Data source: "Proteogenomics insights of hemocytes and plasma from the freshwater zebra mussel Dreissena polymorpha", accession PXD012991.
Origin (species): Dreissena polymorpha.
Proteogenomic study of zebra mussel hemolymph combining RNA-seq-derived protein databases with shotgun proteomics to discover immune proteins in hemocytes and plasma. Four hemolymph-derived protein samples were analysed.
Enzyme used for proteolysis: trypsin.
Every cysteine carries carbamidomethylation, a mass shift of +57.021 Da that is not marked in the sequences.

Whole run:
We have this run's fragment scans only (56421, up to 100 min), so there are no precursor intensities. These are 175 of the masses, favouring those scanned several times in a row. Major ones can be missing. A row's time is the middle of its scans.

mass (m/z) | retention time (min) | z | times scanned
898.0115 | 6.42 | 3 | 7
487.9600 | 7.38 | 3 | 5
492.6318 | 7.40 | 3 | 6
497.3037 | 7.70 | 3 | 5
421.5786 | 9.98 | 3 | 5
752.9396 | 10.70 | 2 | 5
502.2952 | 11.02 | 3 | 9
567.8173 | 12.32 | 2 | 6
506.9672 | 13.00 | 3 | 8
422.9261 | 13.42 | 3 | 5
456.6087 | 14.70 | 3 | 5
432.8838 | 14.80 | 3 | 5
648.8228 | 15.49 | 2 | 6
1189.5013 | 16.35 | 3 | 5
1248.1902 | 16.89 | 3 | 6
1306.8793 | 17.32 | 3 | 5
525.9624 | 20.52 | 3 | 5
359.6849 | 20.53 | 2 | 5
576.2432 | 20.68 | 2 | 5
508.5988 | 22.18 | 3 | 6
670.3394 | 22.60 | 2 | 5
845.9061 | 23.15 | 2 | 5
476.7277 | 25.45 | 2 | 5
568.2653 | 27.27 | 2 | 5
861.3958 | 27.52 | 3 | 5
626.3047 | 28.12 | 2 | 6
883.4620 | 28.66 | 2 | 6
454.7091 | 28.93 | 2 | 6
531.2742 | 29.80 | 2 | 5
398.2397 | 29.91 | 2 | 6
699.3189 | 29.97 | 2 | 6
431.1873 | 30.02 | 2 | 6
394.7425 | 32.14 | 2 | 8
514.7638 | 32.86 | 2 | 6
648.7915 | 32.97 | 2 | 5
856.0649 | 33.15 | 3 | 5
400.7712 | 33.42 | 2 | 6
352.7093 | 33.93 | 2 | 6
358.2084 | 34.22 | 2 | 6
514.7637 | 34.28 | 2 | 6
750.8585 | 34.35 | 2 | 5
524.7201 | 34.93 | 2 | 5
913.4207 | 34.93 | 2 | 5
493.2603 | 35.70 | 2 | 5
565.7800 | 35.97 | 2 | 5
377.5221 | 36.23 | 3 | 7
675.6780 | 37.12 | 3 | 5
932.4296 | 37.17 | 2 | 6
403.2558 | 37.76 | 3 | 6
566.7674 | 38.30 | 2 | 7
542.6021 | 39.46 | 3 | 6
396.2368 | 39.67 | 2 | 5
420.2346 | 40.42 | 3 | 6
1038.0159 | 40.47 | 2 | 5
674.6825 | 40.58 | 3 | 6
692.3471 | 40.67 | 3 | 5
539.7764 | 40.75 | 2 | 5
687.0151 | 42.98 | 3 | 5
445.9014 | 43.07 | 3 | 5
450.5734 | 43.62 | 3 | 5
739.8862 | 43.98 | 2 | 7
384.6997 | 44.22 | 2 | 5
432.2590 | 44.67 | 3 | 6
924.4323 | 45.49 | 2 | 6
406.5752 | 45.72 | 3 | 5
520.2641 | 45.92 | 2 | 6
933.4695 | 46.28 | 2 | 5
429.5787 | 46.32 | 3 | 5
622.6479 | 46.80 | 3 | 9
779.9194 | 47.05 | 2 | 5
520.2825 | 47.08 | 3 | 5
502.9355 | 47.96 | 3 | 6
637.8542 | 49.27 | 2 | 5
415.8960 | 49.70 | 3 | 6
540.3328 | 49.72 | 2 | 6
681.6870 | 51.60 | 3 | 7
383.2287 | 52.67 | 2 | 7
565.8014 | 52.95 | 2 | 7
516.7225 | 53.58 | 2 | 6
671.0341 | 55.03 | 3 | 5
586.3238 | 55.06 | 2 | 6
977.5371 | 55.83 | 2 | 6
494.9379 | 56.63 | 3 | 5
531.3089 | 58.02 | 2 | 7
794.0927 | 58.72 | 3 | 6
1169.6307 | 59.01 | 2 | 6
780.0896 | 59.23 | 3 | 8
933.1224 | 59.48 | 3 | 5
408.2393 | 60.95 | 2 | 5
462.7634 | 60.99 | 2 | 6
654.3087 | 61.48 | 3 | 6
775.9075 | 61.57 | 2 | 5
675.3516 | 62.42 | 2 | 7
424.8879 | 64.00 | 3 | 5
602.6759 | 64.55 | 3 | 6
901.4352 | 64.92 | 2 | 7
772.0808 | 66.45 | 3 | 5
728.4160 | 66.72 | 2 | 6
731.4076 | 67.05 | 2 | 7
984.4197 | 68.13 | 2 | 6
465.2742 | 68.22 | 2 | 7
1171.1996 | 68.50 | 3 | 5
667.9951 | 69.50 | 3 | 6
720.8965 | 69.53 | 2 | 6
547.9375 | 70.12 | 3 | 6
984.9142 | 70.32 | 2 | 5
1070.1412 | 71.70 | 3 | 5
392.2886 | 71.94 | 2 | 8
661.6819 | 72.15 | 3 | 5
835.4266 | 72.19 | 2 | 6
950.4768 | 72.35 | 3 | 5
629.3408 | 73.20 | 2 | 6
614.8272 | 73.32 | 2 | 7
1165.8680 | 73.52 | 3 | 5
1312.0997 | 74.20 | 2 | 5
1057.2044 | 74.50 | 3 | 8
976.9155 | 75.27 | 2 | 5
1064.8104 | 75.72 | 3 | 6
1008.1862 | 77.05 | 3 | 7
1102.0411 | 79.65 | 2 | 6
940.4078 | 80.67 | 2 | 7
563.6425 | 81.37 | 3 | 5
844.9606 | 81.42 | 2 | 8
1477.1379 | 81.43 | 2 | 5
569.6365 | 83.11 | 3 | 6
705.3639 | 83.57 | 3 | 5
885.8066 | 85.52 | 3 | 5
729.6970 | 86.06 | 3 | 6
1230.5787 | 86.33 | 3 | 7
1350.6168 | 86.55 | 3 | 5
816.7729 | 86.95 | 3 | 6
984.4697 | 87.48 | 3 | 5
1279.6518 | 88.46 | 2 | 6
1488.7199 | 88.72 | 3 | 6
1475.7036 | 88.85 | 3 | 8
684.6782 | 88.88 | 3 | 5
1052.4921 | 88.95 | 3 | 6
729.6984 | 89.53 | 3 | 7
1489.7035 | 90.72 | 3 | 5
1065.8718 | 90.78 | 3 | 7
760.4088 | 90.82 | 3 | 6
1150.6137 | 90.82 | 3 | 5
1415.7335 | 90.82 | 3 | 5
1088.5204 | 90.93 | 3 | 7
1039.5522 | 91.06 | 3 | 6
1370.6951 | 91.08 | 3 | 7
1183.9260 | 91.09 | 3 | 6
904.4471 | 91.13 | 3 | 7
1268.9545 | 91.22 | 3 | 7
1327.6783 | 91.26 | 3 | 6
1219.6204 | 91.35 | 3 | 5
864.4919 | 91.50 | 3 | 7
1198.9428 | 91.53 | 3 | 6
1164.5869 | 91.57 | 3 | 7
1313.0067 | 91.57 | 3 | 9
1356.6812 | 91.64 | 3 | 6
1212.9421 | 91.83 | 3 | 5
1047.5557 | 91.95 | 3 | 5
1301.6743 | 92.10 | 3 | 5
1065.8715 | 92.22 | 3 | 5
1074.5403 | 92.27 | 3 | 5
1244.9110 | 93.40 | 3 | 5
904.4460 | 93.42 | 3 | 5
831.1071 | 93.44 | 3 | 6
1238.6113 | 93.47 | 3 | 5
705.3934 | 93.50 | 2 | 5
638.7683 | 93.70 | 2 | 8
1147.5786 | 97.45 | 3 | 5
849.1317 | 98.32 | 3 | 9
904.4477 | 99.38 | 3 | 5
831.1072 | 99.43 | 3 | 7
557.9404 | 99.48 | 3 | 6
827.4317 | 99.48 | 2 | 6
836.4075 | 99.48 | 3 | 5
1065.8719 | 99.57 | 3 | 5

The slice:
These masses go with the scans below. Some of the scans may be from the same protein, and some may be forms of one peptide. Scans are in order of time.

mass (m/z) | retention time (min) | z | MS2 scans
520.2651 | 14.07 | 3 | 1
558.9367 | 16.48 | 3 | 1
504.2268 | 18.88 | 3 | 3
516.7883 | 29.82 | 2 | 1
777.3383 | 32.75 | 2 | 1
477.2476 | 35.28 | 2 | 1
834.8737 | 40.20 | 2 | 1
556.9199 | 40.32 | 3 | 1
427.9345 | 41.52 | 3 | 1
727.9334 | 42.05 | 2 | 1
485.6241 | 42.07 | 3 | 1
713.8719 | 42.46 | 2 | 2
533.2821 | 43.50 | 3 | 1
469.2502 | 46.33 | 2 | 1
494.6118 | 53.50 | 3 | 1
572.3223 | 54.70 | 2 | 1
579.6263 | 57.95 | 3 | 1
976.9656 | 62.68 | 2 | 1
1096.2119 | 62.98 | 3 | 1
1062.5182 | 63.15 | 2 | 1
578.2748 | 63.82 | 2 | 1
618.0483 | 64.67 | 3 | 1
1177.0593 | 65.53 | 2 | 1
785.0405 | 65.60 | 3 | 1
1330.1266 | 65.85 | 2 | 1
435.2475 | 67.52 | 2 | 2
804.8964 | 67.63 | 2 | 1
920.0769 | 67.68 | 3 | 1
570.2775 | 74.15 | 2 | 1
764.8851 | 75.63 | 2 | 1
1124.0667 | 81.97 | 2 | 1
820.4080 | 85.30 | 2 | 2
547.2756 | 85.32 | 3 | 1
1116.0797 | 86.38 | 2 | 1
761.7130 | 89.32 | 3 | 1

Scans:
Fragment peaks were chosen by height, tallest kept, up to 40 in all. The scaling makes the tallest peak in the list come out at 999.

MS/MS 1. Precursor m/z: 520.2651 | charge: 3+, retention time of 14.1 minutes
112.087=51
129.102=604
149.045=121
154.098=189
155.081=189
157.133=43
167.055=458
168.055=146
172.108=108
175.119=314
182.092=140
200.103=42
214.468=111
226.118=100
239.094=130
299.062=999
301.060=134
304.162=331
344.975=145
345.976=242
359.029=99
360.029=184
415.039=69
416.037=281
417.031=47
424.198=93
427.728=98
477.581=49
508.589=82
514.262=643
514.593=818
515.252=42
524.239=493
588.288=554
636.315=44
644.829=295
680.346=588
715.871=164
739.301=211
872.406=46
What each peak is:
514.59  prec-NH3 3+
514.26  prec-H2O 3+
680.35  y_11 2+
588.29  y_9 2+
524.24  y_8 2+
304.16  y_2
175.12  y_1
644.83  y_10 2+
715.87  y_12 2+
182.09  b_2-H2O
172.11  a_2
424.20  y_6 2+
112.09  imm. R-NH3
477.58  y_12 3+
636.32  y_10-NH3 2+
200.10  b_2
Peptide call: QAALKAEREEEER (high)
Protein: Nuclear migration protein nudC (DPMN_055280, A0A9D4HQI4)

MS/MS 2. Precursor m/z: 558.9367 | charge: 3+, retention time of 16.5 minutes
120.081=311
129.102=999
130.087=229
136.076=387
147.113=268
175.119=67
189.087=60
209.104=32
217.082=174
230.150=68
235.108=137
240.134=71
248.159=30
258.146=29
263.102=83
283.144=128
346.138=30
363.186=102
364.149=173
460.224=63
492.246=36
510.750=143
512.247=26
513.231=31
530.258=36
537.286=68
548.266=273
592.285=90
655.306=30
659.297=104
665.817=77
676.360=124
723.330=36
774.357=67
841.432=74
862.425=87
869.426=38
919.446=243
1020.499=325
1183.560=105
What each peak is:
129.10  y_1-H2O
136.08  imm. Y
1020.50  y_10
120.08  imm. F
548.27  y_5
147.11  y_1
919.45  y_9
130.09  y_1-NH3
217.08  int TD
364.15  int TDF
510.75  y_10 2+
235.11  int DF-CO
676.36  y_6
1183.56  y_11
363.19  y_3
592.29  y_11 2+
862.43  y_8
263.10  int DF
665.82  y_12 2+
230.15  b_2
460.22  y_9 2+
189.09  int TD-CO
492.25  b_4
723.33  y_13 2+
530.26  y_5-H2O
655.31  b_5
346.14  int TDF-H2O
258.15  y_2-H2O
Peptide call: KTDFYTGGEKGQSEK (high)
Protein: Nuclear migration protein nudC (DPMN_055280, A0A9D4HQI4)

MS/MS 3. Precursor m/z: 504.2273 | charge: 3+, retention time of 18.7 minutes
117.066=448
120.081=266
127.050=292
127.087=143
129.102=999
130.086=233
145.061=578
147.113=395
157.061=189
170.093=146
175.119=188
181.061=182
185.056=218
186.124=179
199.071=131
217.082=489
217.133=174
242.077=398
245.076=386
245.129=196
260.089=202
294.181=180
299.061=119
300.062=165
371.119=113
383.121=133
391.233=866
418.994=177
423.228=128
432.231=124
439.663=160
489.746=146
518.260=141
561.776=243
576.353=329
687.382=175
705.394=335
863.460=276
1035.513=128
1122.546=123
What each peak is:
129.10  y_1-H2O
391.23  y_3
145.06  b_2
217.08  int ES
117.07  a_2
242.08  b_3-H2O
147.11  y_1
245.08  int DE
705.39  y_6
576.35  y_5
127.05  b_2-H2O
863.46  y_8
120.08  imm. F
561.78  y_11 2+
130.09  y_1-NH3
260.09  b_3
245.13  int PF
294.18  y_2
186.12  int GK
687.38  y_6-H2O
217.13  int PF-CO
489.75  y_9 2+
518.26  y_10 2+
199.07  int ES-H2O
423.23  y_8-H2O 2+
1035.51  y_10
432.23  y_8 2+
1122.55  y_11
371.12  b_4-H2O
Peptide call: GSDESGDGTEGKPFK (high)
Protein: Asparagine--tRNA ligase, cytoplasmic (DPMN_115453, A0A9D4QSH3)

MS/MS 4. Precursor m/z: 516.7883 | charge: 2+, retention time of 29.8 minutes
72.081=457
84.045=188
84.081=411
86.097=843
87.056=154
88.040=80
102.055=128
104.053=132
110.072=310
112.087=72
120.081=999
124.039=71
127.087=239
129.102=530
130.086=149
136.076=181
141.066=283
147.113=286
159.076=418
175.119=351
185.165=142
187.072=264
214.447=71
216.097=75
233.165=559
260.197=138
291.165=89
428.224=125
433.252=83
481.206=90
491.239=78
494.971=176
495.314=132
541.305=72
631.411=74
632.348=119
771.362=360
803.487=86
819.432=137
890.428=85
What each peak is:
86.10  imm. L/I
129.10  y_1-H2O
159.08  a_2
84.08  imm. K-NH3
147.11  y_1
187.07  b_2
84.05  imm. E-H2O
87.06  imm. N
130.09  y_1-NH3
260.20  y_2
102.06  imm. E
631.41  y_5
Peptide call: GENTSK(+43.01)ILK (medium)
Protein: Asparagine--tRNA ligase, cytoplasmic (DPMN_115453, A0A9D4QSH3), if the peptide is right

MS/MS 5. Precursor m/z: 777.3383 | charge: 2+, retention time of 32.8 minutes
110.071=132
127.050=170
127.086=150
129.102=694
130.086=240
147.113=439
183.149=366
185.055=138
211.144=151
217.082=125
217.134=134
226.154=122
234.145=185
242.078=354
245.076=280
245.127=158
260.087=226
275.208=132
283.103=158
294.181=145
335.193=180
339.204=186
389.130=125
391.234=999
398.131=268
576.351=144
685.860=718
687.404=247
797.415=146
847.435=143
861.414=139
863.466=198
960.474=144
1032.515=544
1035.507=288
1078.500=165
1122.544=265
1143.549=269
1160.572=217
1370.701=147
What each peak is: none
Peptide call: none found

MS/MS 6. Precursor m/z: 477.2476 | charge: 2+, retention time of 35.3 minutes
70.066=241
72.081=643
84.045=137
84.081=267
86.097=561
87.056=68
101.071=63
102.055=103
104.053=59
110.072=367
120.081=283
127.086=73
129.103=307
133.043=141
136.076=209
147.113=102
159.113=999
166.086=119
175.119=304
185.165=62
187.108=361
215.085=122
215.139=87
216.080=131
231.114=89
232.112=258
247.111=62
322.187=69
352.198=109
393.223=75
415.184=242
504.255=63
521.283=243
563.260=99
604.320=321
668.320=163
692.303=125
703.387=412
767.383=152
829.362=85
What each peak is:
159.11  a_2
72.08  imm. V
703.39  y_6-CH4SO
187.11  b_2
604.32  y_5-CH4SO
175.12  y_1
120.08  imm. F
521.28  y_4
668.32  y_5
767.38  y_6
84.05  imm. Q-NH3
393.22  y_3
322.19  y_2
504.26  y_4-NH3
101.07  imm. Q
247.11  int VM(+15.99)
104.05  imm. M
Peptide call: SVVM(+15.99)QAFR (high)
Protein: Asparagine--tRNA ligase, cytoplasmic (DPMN_115453, A0A9D4QSH3)

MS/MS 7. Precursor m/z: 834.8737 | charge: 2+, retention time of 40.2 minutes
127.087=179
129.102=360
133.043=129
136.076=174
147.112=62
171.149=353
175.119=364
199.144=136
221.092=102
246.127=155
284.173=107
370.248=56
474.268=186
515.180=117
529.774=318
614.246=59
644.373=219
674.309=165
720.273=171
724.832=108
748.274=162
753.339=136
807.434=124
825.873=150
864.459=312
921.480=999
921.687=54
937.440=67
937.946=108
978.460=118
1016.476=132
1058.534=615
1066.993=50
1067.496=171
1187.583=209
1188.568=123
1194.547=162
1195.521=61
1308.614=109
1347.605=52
What each peak is:
921.48  y_9
1058.53  y_10
175.12  y_1
529.77  y_10 2+
864.46  y_8
644.37  y_6
1187.58  y_11
474.27  y_4
136.08  imm. Y
720.27  a_6
674.31  y_12 2+
748.27  b_6
825.87  prec-H2O 2+
753.34  y_14 2+
133.04  imm. C(cam)
807.43  y_7
724.83  y_13 2+
221.09  b_2
1347.61  y_12
Peptide call: YGTCEHGGYGLGLER (high)
Protein: Asparagine--tRNA ligase, cytoplasmic (DPMN_115453, A0A9D4QSH3)

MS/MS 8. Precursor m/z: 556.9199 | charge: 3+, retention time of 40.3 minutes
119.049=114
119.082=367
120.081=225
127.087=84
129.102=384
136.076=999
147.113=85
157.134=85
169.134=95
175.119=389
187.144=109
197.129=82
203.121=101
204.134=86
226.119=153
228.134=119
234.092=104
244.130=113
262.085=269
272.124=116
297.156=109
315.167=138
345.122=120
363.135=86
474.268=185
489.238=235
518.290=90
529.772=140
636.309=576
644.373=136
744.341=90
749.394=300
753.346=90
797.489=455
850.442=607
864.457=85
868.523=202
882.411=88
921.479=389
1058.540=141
Same neutral mass as scan 7, in a different charge state and at about the same time. The peaks in common include scan 7's y_1, y_4, y_6, y_8, y_9, y_10, y_10 2+ and y_14 2+.
What each peak is:
136.08  imm. Y
175.12  y_1
921.48  y_9
474.27  y_4
1058.54  y_10
529.77  y_10 2+
644.37  y_6
228.13  int GLG
744.34  y_14-H2O 2+
753.35  y_14 2+
864.46  y_8
Peptide call: YGTCEHGGYGLGLER (high)
Protein: Asparagine--tRNA ligase, cytoplasmic (DPMN_115453, A0A9D4QSH3)

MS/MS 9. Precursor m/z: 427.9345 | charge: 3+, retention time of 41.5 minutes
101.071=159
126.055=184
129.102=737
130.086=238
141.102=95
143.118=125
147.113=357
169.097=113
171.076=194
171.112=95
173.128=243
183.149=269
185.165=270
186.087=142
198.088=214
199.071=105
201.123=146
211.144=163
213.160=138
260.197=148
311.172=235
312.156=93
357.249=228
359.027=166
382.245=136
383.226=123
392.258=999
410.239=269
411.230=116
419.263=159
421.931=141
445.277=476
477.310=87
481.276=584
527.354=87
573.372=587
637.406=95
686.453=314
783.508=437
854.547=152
What each peak is:
392.26  y_7 2+
129.10  y_1-H2O
573.37  y_5
481.28  b_5-H2O
445.28  y_4
783.51  y_7
147.11  y_1
686.45  y_6
185.17  int LV-CO
410.24  b_4-H2O
183.15  int PL-CO
173.13  int SL-CO
130.09  y_1-NH3
311.17  b_3-H2O
198.09  b_2-H2O
211.14  int PL
101.07  a_1
419.26  b_8 2+
854.55  y_8
260.20  y_2
201.12  int SL
186.09  int GQ
421.93  prec-H2O 3+
213.16  int LV
143.12  int VA-CO
169.10  int AP
199.07  b_2-NH3
171.11  int VA
141.10  int AP-CO
637.41  int PLKGQL
312.16  b_3-NH3
477.31  y_9 2+
Peptide call: QSLVAPLKGQLK (high)
Protein: MD-2-related lipid-recognition domain-containing protein (DPMN_108049, A0A9D4K845)

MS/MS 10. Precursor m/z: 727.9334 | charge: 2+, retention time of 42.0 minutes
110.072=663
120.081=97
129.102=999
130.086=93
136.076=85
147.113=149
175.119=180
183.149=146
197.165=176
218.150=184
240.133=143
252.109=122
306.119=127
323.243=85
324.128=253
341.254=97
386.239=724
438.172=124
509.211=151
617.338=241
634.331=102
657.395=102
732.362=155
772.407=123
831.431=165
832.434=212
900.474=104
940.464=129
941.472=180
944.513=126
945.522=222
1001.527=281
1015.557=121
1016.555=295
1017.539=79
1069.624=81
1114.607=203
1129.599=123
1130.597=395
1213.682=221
What each peak is:
129.10  y_1-H2O
386.24  y_4
1001.53  y_10
1213.68  y_12
1114.61  y_11
218.15  y_2
147.11  y_1
240.13  int PAA
900.47  y_9
657.40  y_7
341.25  b_3
130.09  y_1-NH3
323.24  b_3-H2O
1069.62  b_10
Peptide call: KIVLTQDASLPAAK (high)
Protein: Asparagine--tRNA ligase, cytoplasmic (DPMN_115453, A0A9D4QSH3)

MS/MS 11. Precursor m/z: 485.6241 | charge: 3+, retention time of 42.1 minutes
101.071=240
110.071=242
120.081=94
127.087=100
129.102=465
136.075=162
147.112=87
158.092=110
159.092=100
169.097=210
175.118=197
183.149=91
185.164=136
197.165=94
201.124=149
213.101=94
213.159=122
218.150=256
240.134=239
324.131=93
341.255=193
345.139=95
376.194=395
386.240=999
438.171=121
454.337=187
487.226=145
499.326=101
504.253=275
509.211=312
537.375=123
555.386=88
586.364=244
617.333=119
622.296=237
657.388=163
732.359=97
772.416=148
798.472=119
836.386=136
The same neutral mass as scan 10, at another charge and at about the same time. The peaks in common include scan 10's b_3, y_1, y_2, y_4 and y_7.
What each peak is:
386.24  y_4
129.10  y_1-H2O
218.15  y_2
586.36  y_6
101.07  imm. Q
240.13  int PAA
341.26  b_3
454.34  b_4
657.39  y_7
201.12  y_2-NH3
772.42  y_8
537.38  b_5-H2O
798.47  b_7
499.33  y_5
345.14  int TQD
555.39  b_5
147.11  y_1
Peptide call: KIVLTQDASLPAAK (high)
Protein: Asparagine--tRNA ligase, cytoplasmic (DPMN_115453, A0A9D4QSH3)
Probably co-isolated: DAHNALVDIQSGGR (3+), giving y_1 175.12, b_3 324.13, y_4 376.19, b_4 438.17, y_5 504.25, b_5 509.21, y_6 617.33, b_6 622.30, y_7 732.36, b_8 836.39

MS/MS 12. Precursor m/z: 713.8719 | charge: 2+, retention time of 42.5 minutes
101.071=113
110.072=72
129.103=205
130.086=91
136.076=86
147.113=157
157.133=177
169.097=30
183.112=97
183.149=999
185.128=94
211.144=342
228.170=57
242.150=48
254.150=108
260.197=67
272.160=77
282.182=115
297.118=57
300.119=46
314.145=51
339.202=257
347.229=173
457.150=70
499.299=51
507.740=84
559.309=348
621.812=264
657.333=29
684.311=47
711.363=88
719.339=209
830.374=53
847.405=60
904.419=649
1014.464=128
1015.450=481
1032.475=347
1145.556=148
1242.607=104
What each peak is:
183.15  int PI-CO
904.42  y_8
1015.45  y_9-NH3
559.31  y_5
1032.48  y_9
211.14  int PI
621.81  y_11 2+
339.20  int PIQ
719.34  y_6
129.10  y_1-H2O
157.13  a_2
347.23  y_3
147.11  y_1
1145.56  y_10
1014.46  y_9-H2O
282.18  b_3
101.07  imm. Q
1242.61  y_11
185.13  b_2
130.09  y_1-NH3
507.74  y_9-H2O 2+
260.20  y_2
847.41  y_7
830.37  y_7-NH3
314.15  int QGQ
242.15  int IQ
684.31  int PIQGQC
300.12  int PDS
169.10  int AP
657.33  y_12 2+
Peptide call: LAPIQGQCPDSLK (high)
Protein: MD-2-related lipid-recognition domain-containing protein (DPMN_108049, A0A9D4K845)

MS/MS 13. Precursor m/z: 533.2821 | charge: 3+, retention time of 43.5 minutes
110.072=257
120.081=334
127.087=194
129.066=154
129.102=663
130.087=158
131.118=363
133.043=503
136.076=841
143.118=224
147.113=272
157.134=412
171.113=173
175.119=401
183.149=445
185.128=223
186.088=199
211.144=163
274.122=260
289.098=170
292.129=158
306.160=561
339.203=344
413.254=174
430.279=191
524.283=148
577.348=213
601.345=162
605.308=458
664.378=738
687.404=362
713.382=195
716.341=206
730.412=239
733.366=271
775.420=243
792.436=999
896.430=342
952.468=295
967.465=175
What each peak is:
129.10  y_1-H2O
133.04  imm. C(cam)
157.13  a_2
147.11  y_1
730.41  y_6
185.13  b_2
713.38  y_6-NH3
130.09  y_1-NH3
Peptide call: LAPIQGQCPDSLK(+43.01)K (very low)
Protein: MD-2-related lipid-recognition domain-containing protein (DPMN_108049, A0A9D4K845), if the peptide is right

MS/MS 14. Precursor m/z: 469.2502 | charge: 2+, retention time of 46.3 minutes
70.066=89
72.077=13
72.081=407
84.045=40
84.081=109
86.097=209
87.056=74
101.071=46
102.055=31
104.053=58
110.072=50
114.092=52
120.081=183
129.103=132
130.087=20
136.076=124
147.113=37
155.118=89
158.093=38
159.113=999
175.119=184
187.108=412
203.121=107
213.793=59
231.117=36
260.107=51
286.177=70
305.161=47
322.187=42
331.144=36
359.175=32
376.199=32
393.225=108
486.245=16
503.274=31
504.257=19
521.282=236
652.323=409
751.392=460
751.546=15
Against scan 6, this peptide measures about 15.99 Da lighter. Recurring here: that scan's b_2, y_1, y_2, y_3 and y_4. Shifted by that mass: that scan's y_5 to 652.32, y_6 to 751.39.
What each peak is:
159.11  a_2
751.39  y_6
187.11  b_2
652.32  y_5
72.08  imm. V
521.28  y_4
175.12  y_1
120.08  imm. F
393.23  y_3
203.12  int VM-CO
286.18  b_3
104.05  imm. M
260.11  int MQ
305.16  y_2-NH3
101.07  imm. Q
322.19  y_2
84.05  imm. Q-NH3
158.09  y_1-NH3
231.12  int VM
331.14  int MQA
376.20  y_6 2+
359.18  int VMQ
503.27  y_4-H2O
504.26  y_4-NH3
Peptide call: SVVMQAFR (high)
Protein: Asparagine--tRNA ligase, cytoplasmic (DPMN_115453, A0A9D4QSH3)

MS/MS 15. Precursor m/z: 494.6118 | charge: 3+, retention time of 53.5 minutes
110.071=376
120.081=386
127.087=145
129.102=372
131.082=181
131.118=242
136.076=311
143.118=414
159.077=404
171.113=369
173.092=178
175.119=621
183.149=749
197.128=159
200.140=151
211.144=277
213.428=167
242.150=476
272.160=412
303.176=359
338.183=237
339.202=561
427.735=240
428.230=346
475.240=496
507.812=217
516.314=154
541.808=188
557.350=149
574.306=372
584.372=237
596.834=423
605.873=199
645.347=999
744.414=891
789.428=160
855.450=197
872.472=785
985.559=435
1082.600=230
What each peak is:
645.35  y_5
744.41  y_6
872.47  y_7
183.15  int PL-CO
175.12  y_1
339.20  int LQP
475.24  y_3
242.15  int LQ
985.56  y_8
143.12  int GL-CO
272.16  b_3
159.08  b_2
110.07  imm. H
574.31  y_4
171.11  int GL
428.23  y_7-NH3 2+
136.08  imm. Y
211.14  int PL
338.18  y_2
1082.60  y_9
855.45  y_7-NH3
541.81  y_9 2+
131.08  a_2
Peptide call: TGLQPLQVAVHYR (high)
Protein: Uncharacterized protein (DPMN_097146, A0A9D4LAK5)

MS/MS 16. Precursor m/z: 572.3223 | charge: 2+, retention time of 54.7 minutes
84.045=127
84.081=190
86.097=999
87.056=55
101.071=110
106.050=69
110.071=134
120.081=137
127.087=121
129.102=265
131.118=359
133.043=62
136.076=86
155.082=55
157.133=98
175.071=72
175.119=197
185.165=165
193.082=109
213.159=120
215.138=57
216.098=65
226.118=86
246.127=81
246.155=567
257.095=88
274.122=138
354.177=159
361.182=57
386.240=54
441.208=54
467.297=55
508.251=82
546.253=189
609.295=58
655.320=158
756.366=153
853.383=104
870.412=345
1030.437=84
What each peak is: none
Peptide call: unidentified

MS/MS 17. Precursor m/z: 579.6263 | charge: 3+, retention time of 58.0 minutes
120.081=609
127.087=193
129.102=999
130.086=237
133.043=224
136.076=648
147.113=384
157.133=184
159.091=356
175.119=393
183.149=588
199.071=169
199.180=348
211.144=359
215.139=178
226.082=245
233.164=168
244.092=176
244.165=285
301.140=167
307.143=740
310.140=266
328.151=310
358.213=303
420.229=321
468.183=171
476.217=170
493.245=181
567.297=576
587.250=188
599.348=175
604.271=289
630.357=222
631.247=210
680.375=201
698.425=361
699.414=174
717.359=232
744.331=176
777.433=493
What each peak is:
129.10  y_1-H2O
307.14  y_2
120.08  imm. F
567.30  y_4
777.43  y_6
147.11  y_1
420.23  y_3
358.21  int PIF
604.27  b_5
130.09  y_1-NH3
717.36  b_6
133.04  imm. C(cam)
680.38  y_5
587.25  b_5-NH3
476.22  b_4
Peptide call: KMTDQINEPIFLCK (high)
Protein: Asparagine--tRNA ligase, cytoplasmic (DPMN_115453, A0A9D4QSH3)

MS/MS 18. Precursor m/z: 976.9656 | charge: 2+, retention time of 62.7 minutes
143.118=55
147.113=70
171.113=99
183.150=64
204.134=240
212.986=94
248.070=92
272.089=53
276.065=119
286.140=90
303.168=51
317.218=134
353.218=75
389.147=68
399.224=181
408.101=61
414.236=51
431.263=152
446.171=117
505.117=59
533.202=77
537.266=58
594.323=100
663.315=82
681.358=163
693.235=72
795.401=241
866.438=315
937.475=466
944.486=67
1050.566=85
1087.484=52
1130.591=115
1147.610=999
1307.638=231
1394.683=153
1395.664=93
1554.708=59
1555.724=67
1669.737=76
What each peak is:
1147.61  y_11
937.48  y_9
866.44  y_8
795.40  y_7
204.13  y_2
1307.64  y_12
399.22  b_4
681.36  y_6
1394.68  y_13
431.26  y_4
317.22  y_3
276.07  int DC
446.17  int GIDC
1130.59  y_11-NH3
594.32  y_5
171.11  b_2
248.07  int CS
286.14  int GID
1050.57  y_10
1669.74  y_15
353.22  int PIAA
147.11  y_1
389.15  int IDC
1555.72  y_14 isotope
408.10  int CSC
1554.71  y_14
143.12  a_2
1087.48  b_10
414.24  y_4-NH3
Peptide call: IGIDCSCPIAANSYNLGK (high)
Protein: MD-2-related lipid-recognition domain-containing protein (DPMN_108049, A0A9D4K845)

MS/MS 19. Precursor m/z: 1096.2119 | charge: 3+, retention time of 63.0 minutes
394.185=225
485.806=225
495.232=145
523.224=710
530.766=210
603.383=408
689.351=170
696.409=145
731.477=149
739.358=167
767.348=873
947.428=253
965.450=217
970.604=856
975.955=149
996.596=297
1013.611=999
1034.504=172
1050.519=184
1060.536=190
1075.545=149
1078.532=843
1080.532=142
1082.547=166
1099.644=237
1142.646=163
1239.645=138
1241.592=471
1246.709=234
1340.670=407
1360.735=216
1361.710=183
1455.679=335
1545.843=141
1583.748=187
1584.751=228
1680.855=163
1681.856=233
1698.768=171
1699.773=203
What each peak is: none
Peptide call: no confident match

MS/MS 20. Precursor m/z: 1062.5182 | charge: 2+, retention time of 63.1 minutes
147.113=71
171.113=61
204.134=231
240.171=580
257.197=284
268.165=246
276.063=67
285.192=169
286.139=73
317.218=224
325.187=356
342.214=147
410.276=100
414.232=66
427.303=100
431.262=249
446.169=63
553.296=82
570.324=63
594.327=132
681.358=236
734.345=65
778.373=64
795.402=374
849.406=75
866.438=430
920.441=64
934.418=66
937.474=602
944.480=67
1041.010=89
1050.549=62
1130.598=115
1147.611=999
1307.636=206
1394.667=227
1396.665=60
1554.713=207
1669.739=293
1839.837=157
What each peak is:
1147.61  y_11
937.47  y_9
866.44  y_8
795.40  y_7
325.19  b_3-NH3
1669.74  y_15
257.20  a_2
431.26  y_4
268.17  b_2-NH3
681.36  y_6
204.13  y_2
1394.67  y_13
317.22  y_3
1554.71  y_14
1307.64  y_12
285.19  b_2
1839.84  y_17
342.21  b_3
594.33  y_5
1130.60  y_11-NH3
553.30  b_5-NH3
849.41  y_8-NH3
286.14  int GID
147.11  y_1
276.06  int DC
414.23  y_4-NH3
778.37  y_7-NH3
920.44  y_9-NH3
570.32  b_5
446.17  int GIDC
1050.55  y_10
171.11  int IG
Peptide call: K(+43.01)IGIDCSCPIAANSYNLGK (low) or (+43.01)-KIGIDCSCPIAANSYNLGK (low)
The peaks do not settle the modification site.
Protein: MD-2-related lipid-recognition domain-containing protein (DPMN_108049, A0A9D4K845)

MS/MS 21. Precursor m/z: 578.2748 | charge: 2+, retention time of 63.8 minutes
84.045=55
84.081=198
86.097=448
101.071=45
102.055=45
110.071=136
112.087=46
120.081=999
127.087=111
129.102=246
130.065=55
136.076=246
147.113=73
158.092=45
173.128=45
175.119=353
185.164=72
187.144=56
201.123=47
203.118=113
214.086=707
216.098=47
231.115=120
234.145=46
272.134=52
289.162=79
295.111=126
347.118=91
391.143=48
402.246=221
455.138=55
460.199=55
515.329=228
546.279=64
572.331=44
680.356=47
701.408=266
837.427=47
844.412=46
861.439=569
What each peak is:
120.08  imm. F
861.44  y_6
86.10  imm. L/I
175.12  y_1
701.41  y_5
515.33  y_4
402.25  y_3
295.11  b_2
231.12  b_2-CH4SO
347.12  int CW
289.16  y_2
546.28  prec-CH4SO 2+
460.20  int CWI
455.14  b_3
272.13  y_2-NH3
391.14  b_3-CH4SO
844.41  y_6-NH3
112.09  imm. R-NH3
158.09  y_1-NH3
Peptide call: FM(+15.99)CWILNR (high)
Protein: Asparagine--tRNA ligase, cytoplasmic (DPMN_115453, A0A9D4QSH3)

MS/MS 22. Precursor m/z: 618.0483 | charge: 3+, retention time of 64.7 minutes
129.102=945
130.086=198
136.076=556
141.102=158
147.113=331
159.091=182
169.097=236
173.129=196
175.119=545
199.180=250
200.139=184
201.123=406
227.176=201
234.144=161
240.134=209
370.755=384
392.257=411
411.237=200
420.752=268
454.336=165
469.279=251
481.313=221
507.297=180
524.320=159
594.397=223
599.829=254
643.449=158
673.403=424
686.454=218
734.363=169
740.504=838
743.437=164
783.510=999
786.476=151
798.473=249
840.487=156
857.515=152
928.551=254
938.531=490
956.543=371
What each peak is:
783.51  y_7
129.10  y_1-H2O
938.53  b_9-H2O
392.26  y_7 2+
956.54  b_9
147.11  y_1
798.47  b_7
686.45  y_6
240.13  int PAA
411.24  int PAAK(+43.01)
130.09  y_1-NH3
454.34  b_4
524.32  int PAAK(+43.01)L
Peptide call: KIVLTQDASLPAAK(+43.01)LIK (very low)
Protein: Asparagine--tRNA ligase, cytoplasmic (DPMN_115453, A0A9D4QSH3), if the peptide is right

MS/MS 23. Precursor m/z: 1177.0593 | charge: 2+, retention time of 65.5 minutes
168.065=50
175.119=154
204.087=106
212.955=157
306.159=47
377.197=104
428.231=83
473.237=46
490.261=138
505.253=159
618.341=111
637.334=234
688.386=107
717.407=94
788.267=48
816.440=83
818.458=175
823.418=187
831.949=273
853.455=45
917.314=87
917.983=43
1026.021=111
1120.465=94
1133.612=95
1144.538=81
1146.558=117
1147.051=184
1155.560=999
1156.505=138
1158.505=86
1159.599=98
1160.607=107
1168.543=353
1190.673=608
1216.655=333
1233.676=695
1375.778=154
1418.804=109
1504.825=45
What each peak is: none
Peptide call: none found

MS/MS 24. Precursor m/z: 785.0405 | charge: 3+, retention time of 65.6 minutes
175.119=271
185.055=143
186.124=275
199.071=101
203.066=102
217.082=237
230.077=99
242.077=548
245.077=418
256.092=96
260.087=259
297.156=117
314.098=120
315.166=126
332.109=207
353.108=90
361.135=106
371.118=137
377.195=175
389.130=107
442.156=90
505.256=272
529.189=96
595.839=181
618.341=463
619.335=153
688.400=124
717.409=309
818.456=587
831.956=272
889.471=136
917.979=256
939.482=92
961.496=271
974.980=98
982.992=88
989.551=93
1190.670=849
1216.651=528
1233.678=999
What each peak is: none
Peptide call: no peptide assigned

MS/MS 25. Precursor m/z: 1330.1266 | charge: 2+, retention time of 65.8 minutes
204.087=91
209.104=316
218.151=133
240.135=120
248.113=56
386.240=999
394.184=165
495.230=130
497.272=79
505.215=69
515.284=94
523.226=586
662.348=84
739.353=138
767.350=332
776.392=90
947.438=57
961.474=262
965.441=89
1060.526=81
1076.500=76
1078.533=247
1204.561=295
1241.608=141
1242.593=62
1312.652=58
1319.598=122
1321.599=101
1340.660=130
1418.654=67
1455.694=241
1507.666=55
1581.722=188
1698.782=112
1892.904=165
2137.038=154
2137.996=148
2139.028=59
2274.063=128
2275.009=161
What each peak is:
386.24  y_4
523.23  b_5
767.35  b_7
209.10  b_2
1204.56  y_12
961.47  y_9
1078.53  b_10
1455.69  b_13
1581.72  y_15
1892.90  y_18
394.18  b_4
2137.04  y_20
1241.61  b_11
739.35  a_7
218.15  y_2
1340.66  b_12
495.23  a_5
1319.60  y_13
240.14  int PAA
1698.78  b_16
1321.60  prec-NH3 2+
515.28  y_5
776.39  y_7
965.44  b_9
662.35  y_6
1060.53  b_10-H2O
497.27  y_5-H2O
1076.50  y_10
505.22  b_5-H2O
1418.65  y_14
947.44  b_9-H2O
248.11  b_3-H2O
Peptide call: HAGQEPFPTIYVDGADGQNFEPAAK (high)
Protein: Asparagine--tRNA ligase, cytoplasmic (DPMN_115453, A0A9D4QSH3)

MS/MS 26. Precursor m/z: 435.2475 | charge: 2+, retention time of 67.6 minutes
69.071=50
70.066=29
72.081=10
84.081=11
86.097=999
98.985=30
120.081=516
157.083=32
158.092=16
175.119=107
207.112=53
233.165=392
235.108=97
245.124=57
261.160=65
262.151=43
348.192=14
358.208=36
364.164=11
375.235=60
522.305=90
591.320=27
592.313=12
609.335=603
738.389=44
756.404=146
What each peak is:
86.10  imm. L/I
609.34  y_5
120.08  imm. F
233.17  a_2
756.40  y_6
175.12  y_1
235.11  int FS
522.31  y_4
261.16  b_2
375.24  y_3
245.12  y_2-NH3
207.11  int FS-CO
738.39  y_6-H2O
262.15  y_2
358.21  y_3-NH3
591.32  y_5-H2O
158.09  y_1-NH3
348.19  b_3
592.31  y_5-NH3
Peptide call: IFSFLSR (high)
Protein: Nuclear migration protein nudC (DPMN_055280, A0A9D4HQI4)

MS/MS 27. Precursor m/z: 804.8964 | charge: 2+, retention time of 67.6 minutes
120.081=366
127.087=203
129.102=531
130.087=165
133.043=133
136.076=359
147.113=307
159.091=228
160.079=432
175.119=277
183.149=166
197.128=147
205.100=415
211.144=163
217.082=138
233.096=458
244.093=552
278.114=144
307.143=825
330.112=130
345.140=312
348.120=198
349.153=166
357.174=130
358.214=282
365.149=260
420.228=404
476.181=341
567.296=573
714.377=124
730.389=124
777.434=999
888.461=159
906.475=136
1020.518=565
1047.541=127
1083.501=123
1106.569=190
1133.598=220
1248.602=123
Against scan 17, this peptide measures about 128.08 Da lighter. Shared peaks include scan 17's y_1, y_2, y_3, y_4 and y_6. Moved by the same mass: scan 17's b_5 to 476.18 (b_4 here).
What each peak is:
777.43  y_6
307.14  y_2
567.30  y_4
1020.52  y_8
244.09  int DQ
129.10  y_1-H2O
233.10  b_2
205.10  a_2
420.23  y_3
120.08  imm. F
476.18  b_4
345.14  int TDQ
147.11  y_1
358.21  int PIF
1133.60  y_9
348.12  b_3
183.15  int PI-CO
130.09  y_1-NH3
211.14  int PI
888.46  y_7-H2O
217.08  int TD
906.48  y_7
133.04  imm. C(cam)
330.11  b_3-H2O
357.17  int DQI
Peptide call: MTDQINEPIFLCK (fairly high)
Protein: Asparagine--tRNA ligase, cytoplasmic (DPMN_115453, A0A9D4QSH3)

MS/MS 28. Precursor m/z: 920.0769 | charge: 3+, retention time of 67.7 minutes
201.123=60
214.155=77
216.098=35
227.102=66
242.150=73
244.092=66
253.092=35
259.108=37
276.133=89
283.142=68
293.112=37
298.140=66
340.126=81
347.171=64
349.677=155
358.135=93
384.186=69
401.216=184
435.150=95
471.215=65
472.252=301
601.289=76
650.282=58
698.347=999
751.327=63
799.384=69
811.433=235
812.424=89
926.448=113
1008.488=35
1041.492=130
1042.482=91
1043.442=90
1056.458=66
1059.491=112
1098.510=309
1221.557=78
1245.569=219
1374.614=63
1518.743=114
What each peak is:
698.35  y_6
1098.51  y_10
472.25  y_4
811.43  y_7
1245.57  y_11
401.22  y_3
349.68  y_6 2+
1041.49  y_9
926.45  y_8
435.15  int FGDD
358.14  b_3
340.13  b_3-H2O
1221.56  b_11
601.29  y_5
384.19  y_3-NH3
227.10  int PE
298.14  int PEA
1056.46  b_10-H2O
244.09  b_2
471.22  b_4
1374.61  y_12
293.11  int YE
216.10  a_2
Peptide call: ENNITKDDGSFYEFGDDIPEAPER (high)
Protein: Asparagine--tRNA ligase, cytoplasmic (DPMN_115453, A0A9D4QSH3)

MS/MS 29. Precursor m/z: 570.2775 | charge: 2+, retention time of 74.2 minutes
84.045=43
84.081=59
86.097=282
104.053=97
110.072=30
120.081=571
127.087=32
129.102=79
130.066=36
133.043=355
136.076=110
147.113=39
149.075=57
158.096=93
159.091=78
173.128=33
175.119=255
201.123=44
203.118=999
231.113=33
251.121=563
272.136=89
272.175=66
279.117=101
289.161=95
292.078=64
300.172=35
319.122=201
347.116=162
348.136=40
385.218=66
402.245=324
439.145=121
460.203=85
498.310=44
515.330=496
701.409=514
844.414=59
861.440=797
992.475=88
Relative to scan 21, this peptide measures about 15.99 Da lighter. The peaks in common include that scan's y_1, y_2, y_3, y_4, y_5 and y_6. Shifted by that mass: scan 21's b_2 to 279.12, b_3 to 439.15.
What each peak is:
861.44  y_6
120.08  imm. F
251.12  a_2
701.41  y_5
515.33  y_4
133.04  imm. C(cam)
402.25  y_3
86.10  imm. L/I
175.12  y_1
319.12  int CW-CO
347.12  int CW
439.15  b_3
279.12  b_2
104.05  imm. M
289.16  y_2
272.14  y_2-NH3
992.48  y_7
460.20  int CWI
159.09  imm. W
272.18  int WI-CO
385.22  y_3-NH3
292.08  int MC
844.41  y_6-NH3
300.17  int WI
Peptide call: FMCWILNR (high)
Protein: Asparagine--tRNA ligase, cytoplasmic (DPMN_115453, A0A9D4QSH3)

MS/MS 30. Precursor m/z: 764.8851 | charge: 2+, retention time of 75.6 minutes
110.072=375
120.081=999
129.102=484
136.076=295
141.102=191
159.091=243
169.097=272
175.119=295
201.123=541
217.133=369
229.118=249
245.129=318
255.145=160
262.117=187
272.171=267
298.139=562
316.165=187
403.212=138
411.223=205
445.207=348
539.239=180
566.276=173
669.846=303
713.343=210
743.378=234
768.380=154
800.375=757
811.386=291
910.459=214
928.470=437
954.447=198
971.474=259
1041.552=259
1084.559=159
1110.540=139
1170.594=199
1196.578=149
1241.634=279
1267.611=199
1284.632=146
What each peak is:
120.08  imm. F
800.38  y_6
298.14  int PAE
217.13  a_2
445.21  b_4
245.13  b_2
175.12  y_1
136.08  imm. Y
169.10  int PA
272.17  y_2
971.47  y_7
713.34  y_5
411.22  int PAEI
1267.61  y_10-NH3
954.45  y_7-NH3
141.10  int PA-CO
316.17  b_3
566.28  y_4
255.15  y_2-NH3
1084.56  y_8
1196.58  y_9-NH3
1284.63  y_10
403.21  y_3
Peptide call: FPAEIK(+43.01)SFYMPR (fairly high)
Protein: Asparagine--tRNA ligase, cytoplasmic (DPMN_115453, A0A9D4QSH3)

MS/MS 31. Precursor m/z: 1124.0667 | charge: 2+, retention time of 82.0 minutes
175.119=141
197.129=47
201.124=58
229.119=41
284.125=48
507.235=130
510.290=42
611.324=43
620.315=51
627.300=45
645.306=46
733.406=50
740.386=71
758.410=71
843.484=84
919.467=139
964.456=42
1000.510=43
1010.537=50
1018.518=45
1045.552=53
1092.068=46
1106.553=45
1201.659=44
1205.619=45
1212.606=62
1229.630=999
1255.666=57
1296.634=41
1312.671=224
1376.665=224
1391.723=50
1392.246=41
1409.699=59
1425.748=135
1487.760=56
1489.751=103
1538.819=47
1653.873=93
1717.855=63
What each peak is:
1229.63  b_11
1312.67  y_13-CH4SO
1376.67  y_13
175.12  y_1
919.47  y_9
1425.75  y_14-CH4SO
507.24  y_5
1489.75  y_14
1653.87  y_16-CH4SO
740.39  b_7-H2O
1717.86  y_16
1212.61  y_12-NH3
201.12  int DL-CO
620.32  y_6
733.41  y_7
197.13  b_2-H2O
1092.07  prec-CH4SO 2+
645.31  b_6
1018.52  b_9
627.30  b_6-H2O
1000.51  b_9-H2O
229.12  int DL
Peptide call: LTESVDLLM(+15.99)PNVGEIIGGSMR (high)
Protein: Asparagine--tRNA ligase, cytoplasmic (DPMN_115453, A0A9D4QSH3)

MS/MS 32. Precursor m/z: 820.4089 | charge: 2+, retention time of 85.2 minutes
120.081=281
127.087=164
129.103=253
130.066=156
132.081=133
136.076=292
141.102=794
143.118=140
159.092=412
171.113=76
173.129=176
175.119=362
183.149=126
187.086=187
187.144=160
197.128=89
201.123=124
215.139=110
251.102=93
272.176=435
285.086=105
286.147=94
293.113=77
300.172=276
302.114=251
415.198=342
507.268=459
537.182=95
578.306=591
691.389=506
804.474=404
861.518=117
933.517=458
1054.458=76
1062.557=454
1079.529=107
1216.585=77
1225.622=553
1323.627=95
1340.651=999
What each peak is:
1340.65  y_11
578.31  y_5
1225.62  y_10
691.39  y_6
507.27  y_4
933.52  y_8
1062.56  y_9
272.18  a_2
159.09  imm. W
804.47  y_7
175.12  y_1
415.20  b_3
136.08  imm. Y
120.08  imm. F
300.17  b_2
302.11  int WD
537.18  int DYEE
1323.63  y_11-NH3
293.11  int YE
Peptide call: IWDYEELLAGFQR (high)
Protein: Asparagine--tRNA ligase, cytoplasmic (DPMN_115453, A0A9D4QSH3)

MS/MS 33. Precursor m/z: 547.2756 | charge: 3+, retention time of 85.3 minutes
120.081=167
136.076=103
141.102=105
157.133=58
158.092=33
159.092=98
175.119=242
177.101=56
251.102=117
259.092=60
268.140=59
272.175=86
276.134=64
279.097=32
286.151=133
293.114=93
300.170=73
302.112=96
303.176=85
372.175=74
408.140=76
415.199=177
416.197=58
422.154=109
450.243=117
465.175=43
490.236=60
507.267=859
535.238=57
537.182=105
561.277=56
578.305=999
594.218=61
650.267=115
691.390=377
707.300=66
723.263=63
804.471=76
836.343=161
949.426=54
Same neutral mass as scan 32, at another charge and at about the same time. The peaks in common include that scan's b_2, b_3, y_1, y_4, y_5, y_6 and y_7.
What each peak is:
578.31  y_5
507.27  y_4
691.39  y_6
175.12  y_1
415.20  b_3
120.08  imm. F
836.34  b_6
286.15  y_2-NH3
450.24  y_3
251.10  int DY-CO
422.15  int YEE
537.18  int DYEE
136.08  imm. Y
159.09  imm. W
302.11  int WD
293.11  int YE
272.18  a_2
303.18  y_2
408.14  int DYE
804.47  y_7
372.18  int EEL
300.17  b_2
707.30  b_5
276.13  int FQ
594.22  int WDYE
259.09  int EE
490.24  y_4-NH3
535.24  int YEEL
561.28  y_5-NH3
949.43  b_7
465.18  int WDY
158.09  y_1-NH3
279.10  int DY
Peptide call: IWDYEELLAGFQR (high)
Protein: Asparagine--tRNA ligase, cytoplasmic (DPMN_115453, A0A9D4QSH3)

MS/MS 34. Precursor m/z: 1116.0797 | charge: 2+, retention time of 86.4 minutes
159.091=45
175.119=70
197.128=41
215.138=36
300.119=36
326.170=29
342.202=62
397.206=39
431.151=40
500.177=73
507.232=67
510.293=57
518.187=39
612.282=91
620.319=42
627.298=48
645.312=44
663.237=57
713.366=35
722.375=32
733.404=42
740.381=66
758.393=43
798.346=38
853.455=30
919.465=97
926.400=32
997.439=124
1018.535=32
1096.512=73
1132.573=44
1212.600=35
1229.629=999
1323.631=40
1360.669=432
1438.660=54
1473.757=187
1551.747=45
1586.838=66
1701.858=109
Relative to scan 31, this peptide measures about 15.97 Da lighter. Shared peaks include that scan's b_6, y_1, y_5, y_6, y_7 and y_9. Shifted by that mass: scan 31's y_13 to 1360.67, y_14 to 1473.76, y_16 to 1701.86.
What each peak is:
1229.63  y_12
1360.67  y_13
1473.76  y_14
1701.86  y_16
919.47  y_9
175.12  y_1
507.23  y_5
1586.84  y_15
740.38  b_7-H2O
342.20  int DLL
627.30  b_6-H2O
1132.57  y_11
645.31  b_6
758.39  b_7
620.32  y_6
733.40  y_7
197.13  b_2-H2O
215.14  b_2
1212.60  y_12-NH3
1018.54  y_10
853.46  b_8-H2O
326.17  b_3-H2O
Peptide call: LTESVDLLMPNVGEIIGGSMR (high)
Protein: Asparagine--tRNA ligase, cytoplasmic (DPMN_115453, A0A9D4QSH3)

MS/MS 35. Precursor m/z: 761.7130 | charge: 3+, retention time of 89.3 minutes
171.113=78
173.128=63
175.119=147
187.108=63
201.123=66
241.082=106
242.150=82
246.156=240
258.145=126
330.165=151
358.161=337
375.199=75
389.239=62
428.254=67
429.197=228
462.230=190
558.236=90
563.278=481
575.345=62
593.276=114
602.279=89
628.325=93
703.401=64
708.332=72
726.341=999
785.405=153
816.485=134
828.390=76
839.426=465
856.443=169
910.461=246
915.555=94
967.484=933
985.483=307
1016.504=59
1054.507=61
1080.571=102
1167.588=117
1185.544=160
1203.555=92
What each peak is:
726.34  y_6
967.48  y_9
563.28  y_5
839.43  y_7
358.16  b_3
985.48  b_9
910.46  y_8
246.16  y_2
429.20  b_4
462.23  y_4
856.44  b_8
1185.54  b_11-H2O
785.41  b_7
330.17  a_3
175.12  y_1
258.15  int EK
1167.59  y_11
593.28  b_11-H2O 2+
241.08  b_2-H2O
1080.57  y_10
1203.56  b_11
558.24  b_5
602.28  b_11 2+
242.15  int LGA
171.11  int VA
375.20  y_3
708.33  y_6-H2O
201.12  int SL
173.13  int SL-CO
Peptide call: (+42.01)-TDVAEKVAEMSLGALYTSEAR (high)
Protein: Asparagine--tRNA ligase, cytoplasmic (DPMN_115453, A0A9D4QSH3)

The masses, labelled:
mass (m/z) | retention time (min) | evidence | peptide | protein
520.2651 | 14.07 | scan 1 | QAALKAEREEEER | Nuclear migration protein nudC (A0A9D4HQI4)
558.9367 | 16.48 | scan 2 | KTDFYTGGEKGQSEK | Nuclear migration protein nudC (A0A9D4HQI4)
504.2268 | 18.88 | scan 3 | GSDESGDGTEGKPFK | Asparagine--tRNA ligase, cytoplasmic (A0A9D4QSH3)
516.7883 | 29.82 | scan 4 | GENTSK(+43.01)ILK (uncertain) | Asparagine--tRNA ligase, cytoplasmic (A0A9D4QSH3), if the peptide is right
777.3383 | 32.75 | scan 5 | unknown | -
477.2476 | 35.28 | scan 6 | SVVM(+15.99)QAFR | Asparagine--tRNA ligase, cytoplasmic (A0A9D4QSH3)
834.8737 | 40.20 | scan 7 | YGTCEHGGYGLGLER | Asparagine--tRNA ligase, cytoplasmic (A0A9D4QSH3)
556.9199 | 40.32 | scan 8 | YGTCEHGGYGLGLER | Asparagine--tRNA ligase, cytoplasmic (A0A9D4QSH3)
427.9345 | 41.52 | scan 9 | QSLVAPLKGQLK | MD-2-related lipid-recognition domain-containing protein (A0A9D4K845)
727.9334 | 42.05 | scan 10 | KIVLTQDASLPAAK | Asparagine--tRNA ligase, cytoplasmic (A0A9D4QSH3)
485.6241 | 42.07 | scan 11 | KIVLTQDASLPAAK | Asparagine--tRNA ligase, cytoplasmic (A0A9D4QSH3)
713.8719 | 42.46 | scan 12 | LAPIQGQCPDSLK | MD-2-related lipid-recognition domain-containing protein (A0A9D4K845)
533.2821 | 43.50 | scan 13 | LAPIQGQCPDSLK(+43.01)K (only a guess) | MD-2-related lipid-recognition domain-containing protein (A0A9D4K845), if the peptide is right
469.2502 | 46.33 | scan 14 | SVVMQAFR | Asparagine--tRNA ligase, cytoplasmic (A0A9D4QSH3)
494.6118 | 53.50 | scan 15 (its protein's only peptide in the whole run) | TGLQPLQVAVHYR | Uncharacterized protein (A0A9D4LAK5) (rests on one peptide)
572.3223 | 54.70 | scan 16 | unknown | -
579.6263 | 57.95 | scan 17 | KMTDQINEPIFLCK | Asparagine--tRNA ligase, cytoplasmic (A0A9D4QSH3)
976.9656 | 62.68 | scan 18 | IGIDCSCPIAANSYNLGK | MD-2-related lipid-recognition domain-containing protein (A0A9D4K845)
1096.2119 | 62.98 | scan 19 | unknown | -
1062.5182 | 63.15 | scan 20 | K(+43.01)IGIDCSCPIAANSYNLGK (site uncertain) | MD-2-related lipid-recognition domain-containing protein (A0A9D4K845)
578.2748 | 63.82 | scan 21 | FM(+15.99)CWILNR | Asparagine--tRNA ligase, cytoplasmic (A0A9D4QSH3)
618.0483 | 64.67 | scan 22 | KIVLTQDASLPAAK(+43.01)LIK (only a guess) | Asparagine--tRNA ligase, cytoplasmic (A0A9D4QSH3), if the peptide is right
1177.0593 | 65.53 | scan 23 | unknown | -
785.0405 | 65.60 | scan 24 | unknown | -
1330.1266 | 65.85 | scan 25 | HAGQEPFPTIYVDGADGQNFEPAAK | Asparagine--tRNA ligase, cytoplasmic (A0A9D4QSH3)
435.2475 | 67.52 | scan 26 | IFSFLSR | Nuclear migration protein nudC (A0A9D4HQI4)
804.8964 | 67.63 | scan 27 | MTDQINEPIFLCK | Asparagine--tRNA ligase, cytoplasmic (A0A9D4QSH3)
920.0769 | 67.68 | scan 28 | ENNITKDDGSFYEFGDDIPEAPER | Asparagine--tRNA ligase, cytoplasmic (A0A9D4QSH3)
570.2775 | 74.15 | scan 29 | FMCWILNR | Asparagine--tRNA ligase, cytoplasmic (A0A9D4QSH3)
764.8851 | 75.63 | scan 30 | FPAEIK(+43.01)SFYMPR | Asparagine--tRNA ligase, cytoplasmic (A0A9D4QSH3)
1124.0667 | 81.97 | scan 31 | LTESVDLLM(+15.99)PNVGEIIGGSMR | Asparagine--tRNA ligase, cytoplasmic (A0A9D4QSH3)
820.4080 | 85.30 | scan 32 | IWDYEELLAGFQR | Asparagine--tRNA ligase, cytoplasmic (A0A9D4QSH3)
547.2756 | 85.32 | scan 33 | IWDYEELLAGFQR | Asparagine--tRNA ligase, cytoplasmic (A0A9D4QSH3)
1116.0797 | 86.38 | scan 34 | LTESVDLLMPNVGEIIGGSMR | Asparagine--tRNA ligase, cytoplasmic (A0A9D4QSH3)
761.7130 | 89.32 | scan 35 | (+42.01)-TDVAEKVAEMSLGALYTSEAR | Asparagine--tRNA ligase, cytoplasmic (A0A9D4QSH3)

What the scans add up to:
- Scans 1, 2 and 26: 3 peptides of Nuclear migration protein nudC (DPMN_055280, A0A9D4HQI4). These scans cover residues 29-50 and 67-79 of its 338 residues.
- Scans 3, 6, 7, 8, 10, 11, 14, 17, 21, 25, 27, 28, 29, 30, 31, 32, 33, 34 and 35: 13 peptides of Asparagine--tRNA ligase, cytoplasmic (DPMN_115453, A0A9D4QSH3). These scans cover residues 2-37, 45-69, 109-122, 259-266, 411-460, 467-500 and 517-539 of its 557 residues. Scans 4 and 22 may belong here too.
- Scans 9, 12, 18 and 20: 4 peptides of MD-2-related lipid-recognition domain-containing protein (DPMN_108049, A0A9D4K845). These scans cover residues 94-105 and 135-166 of its 204 residues. Scan 13 may belong here too.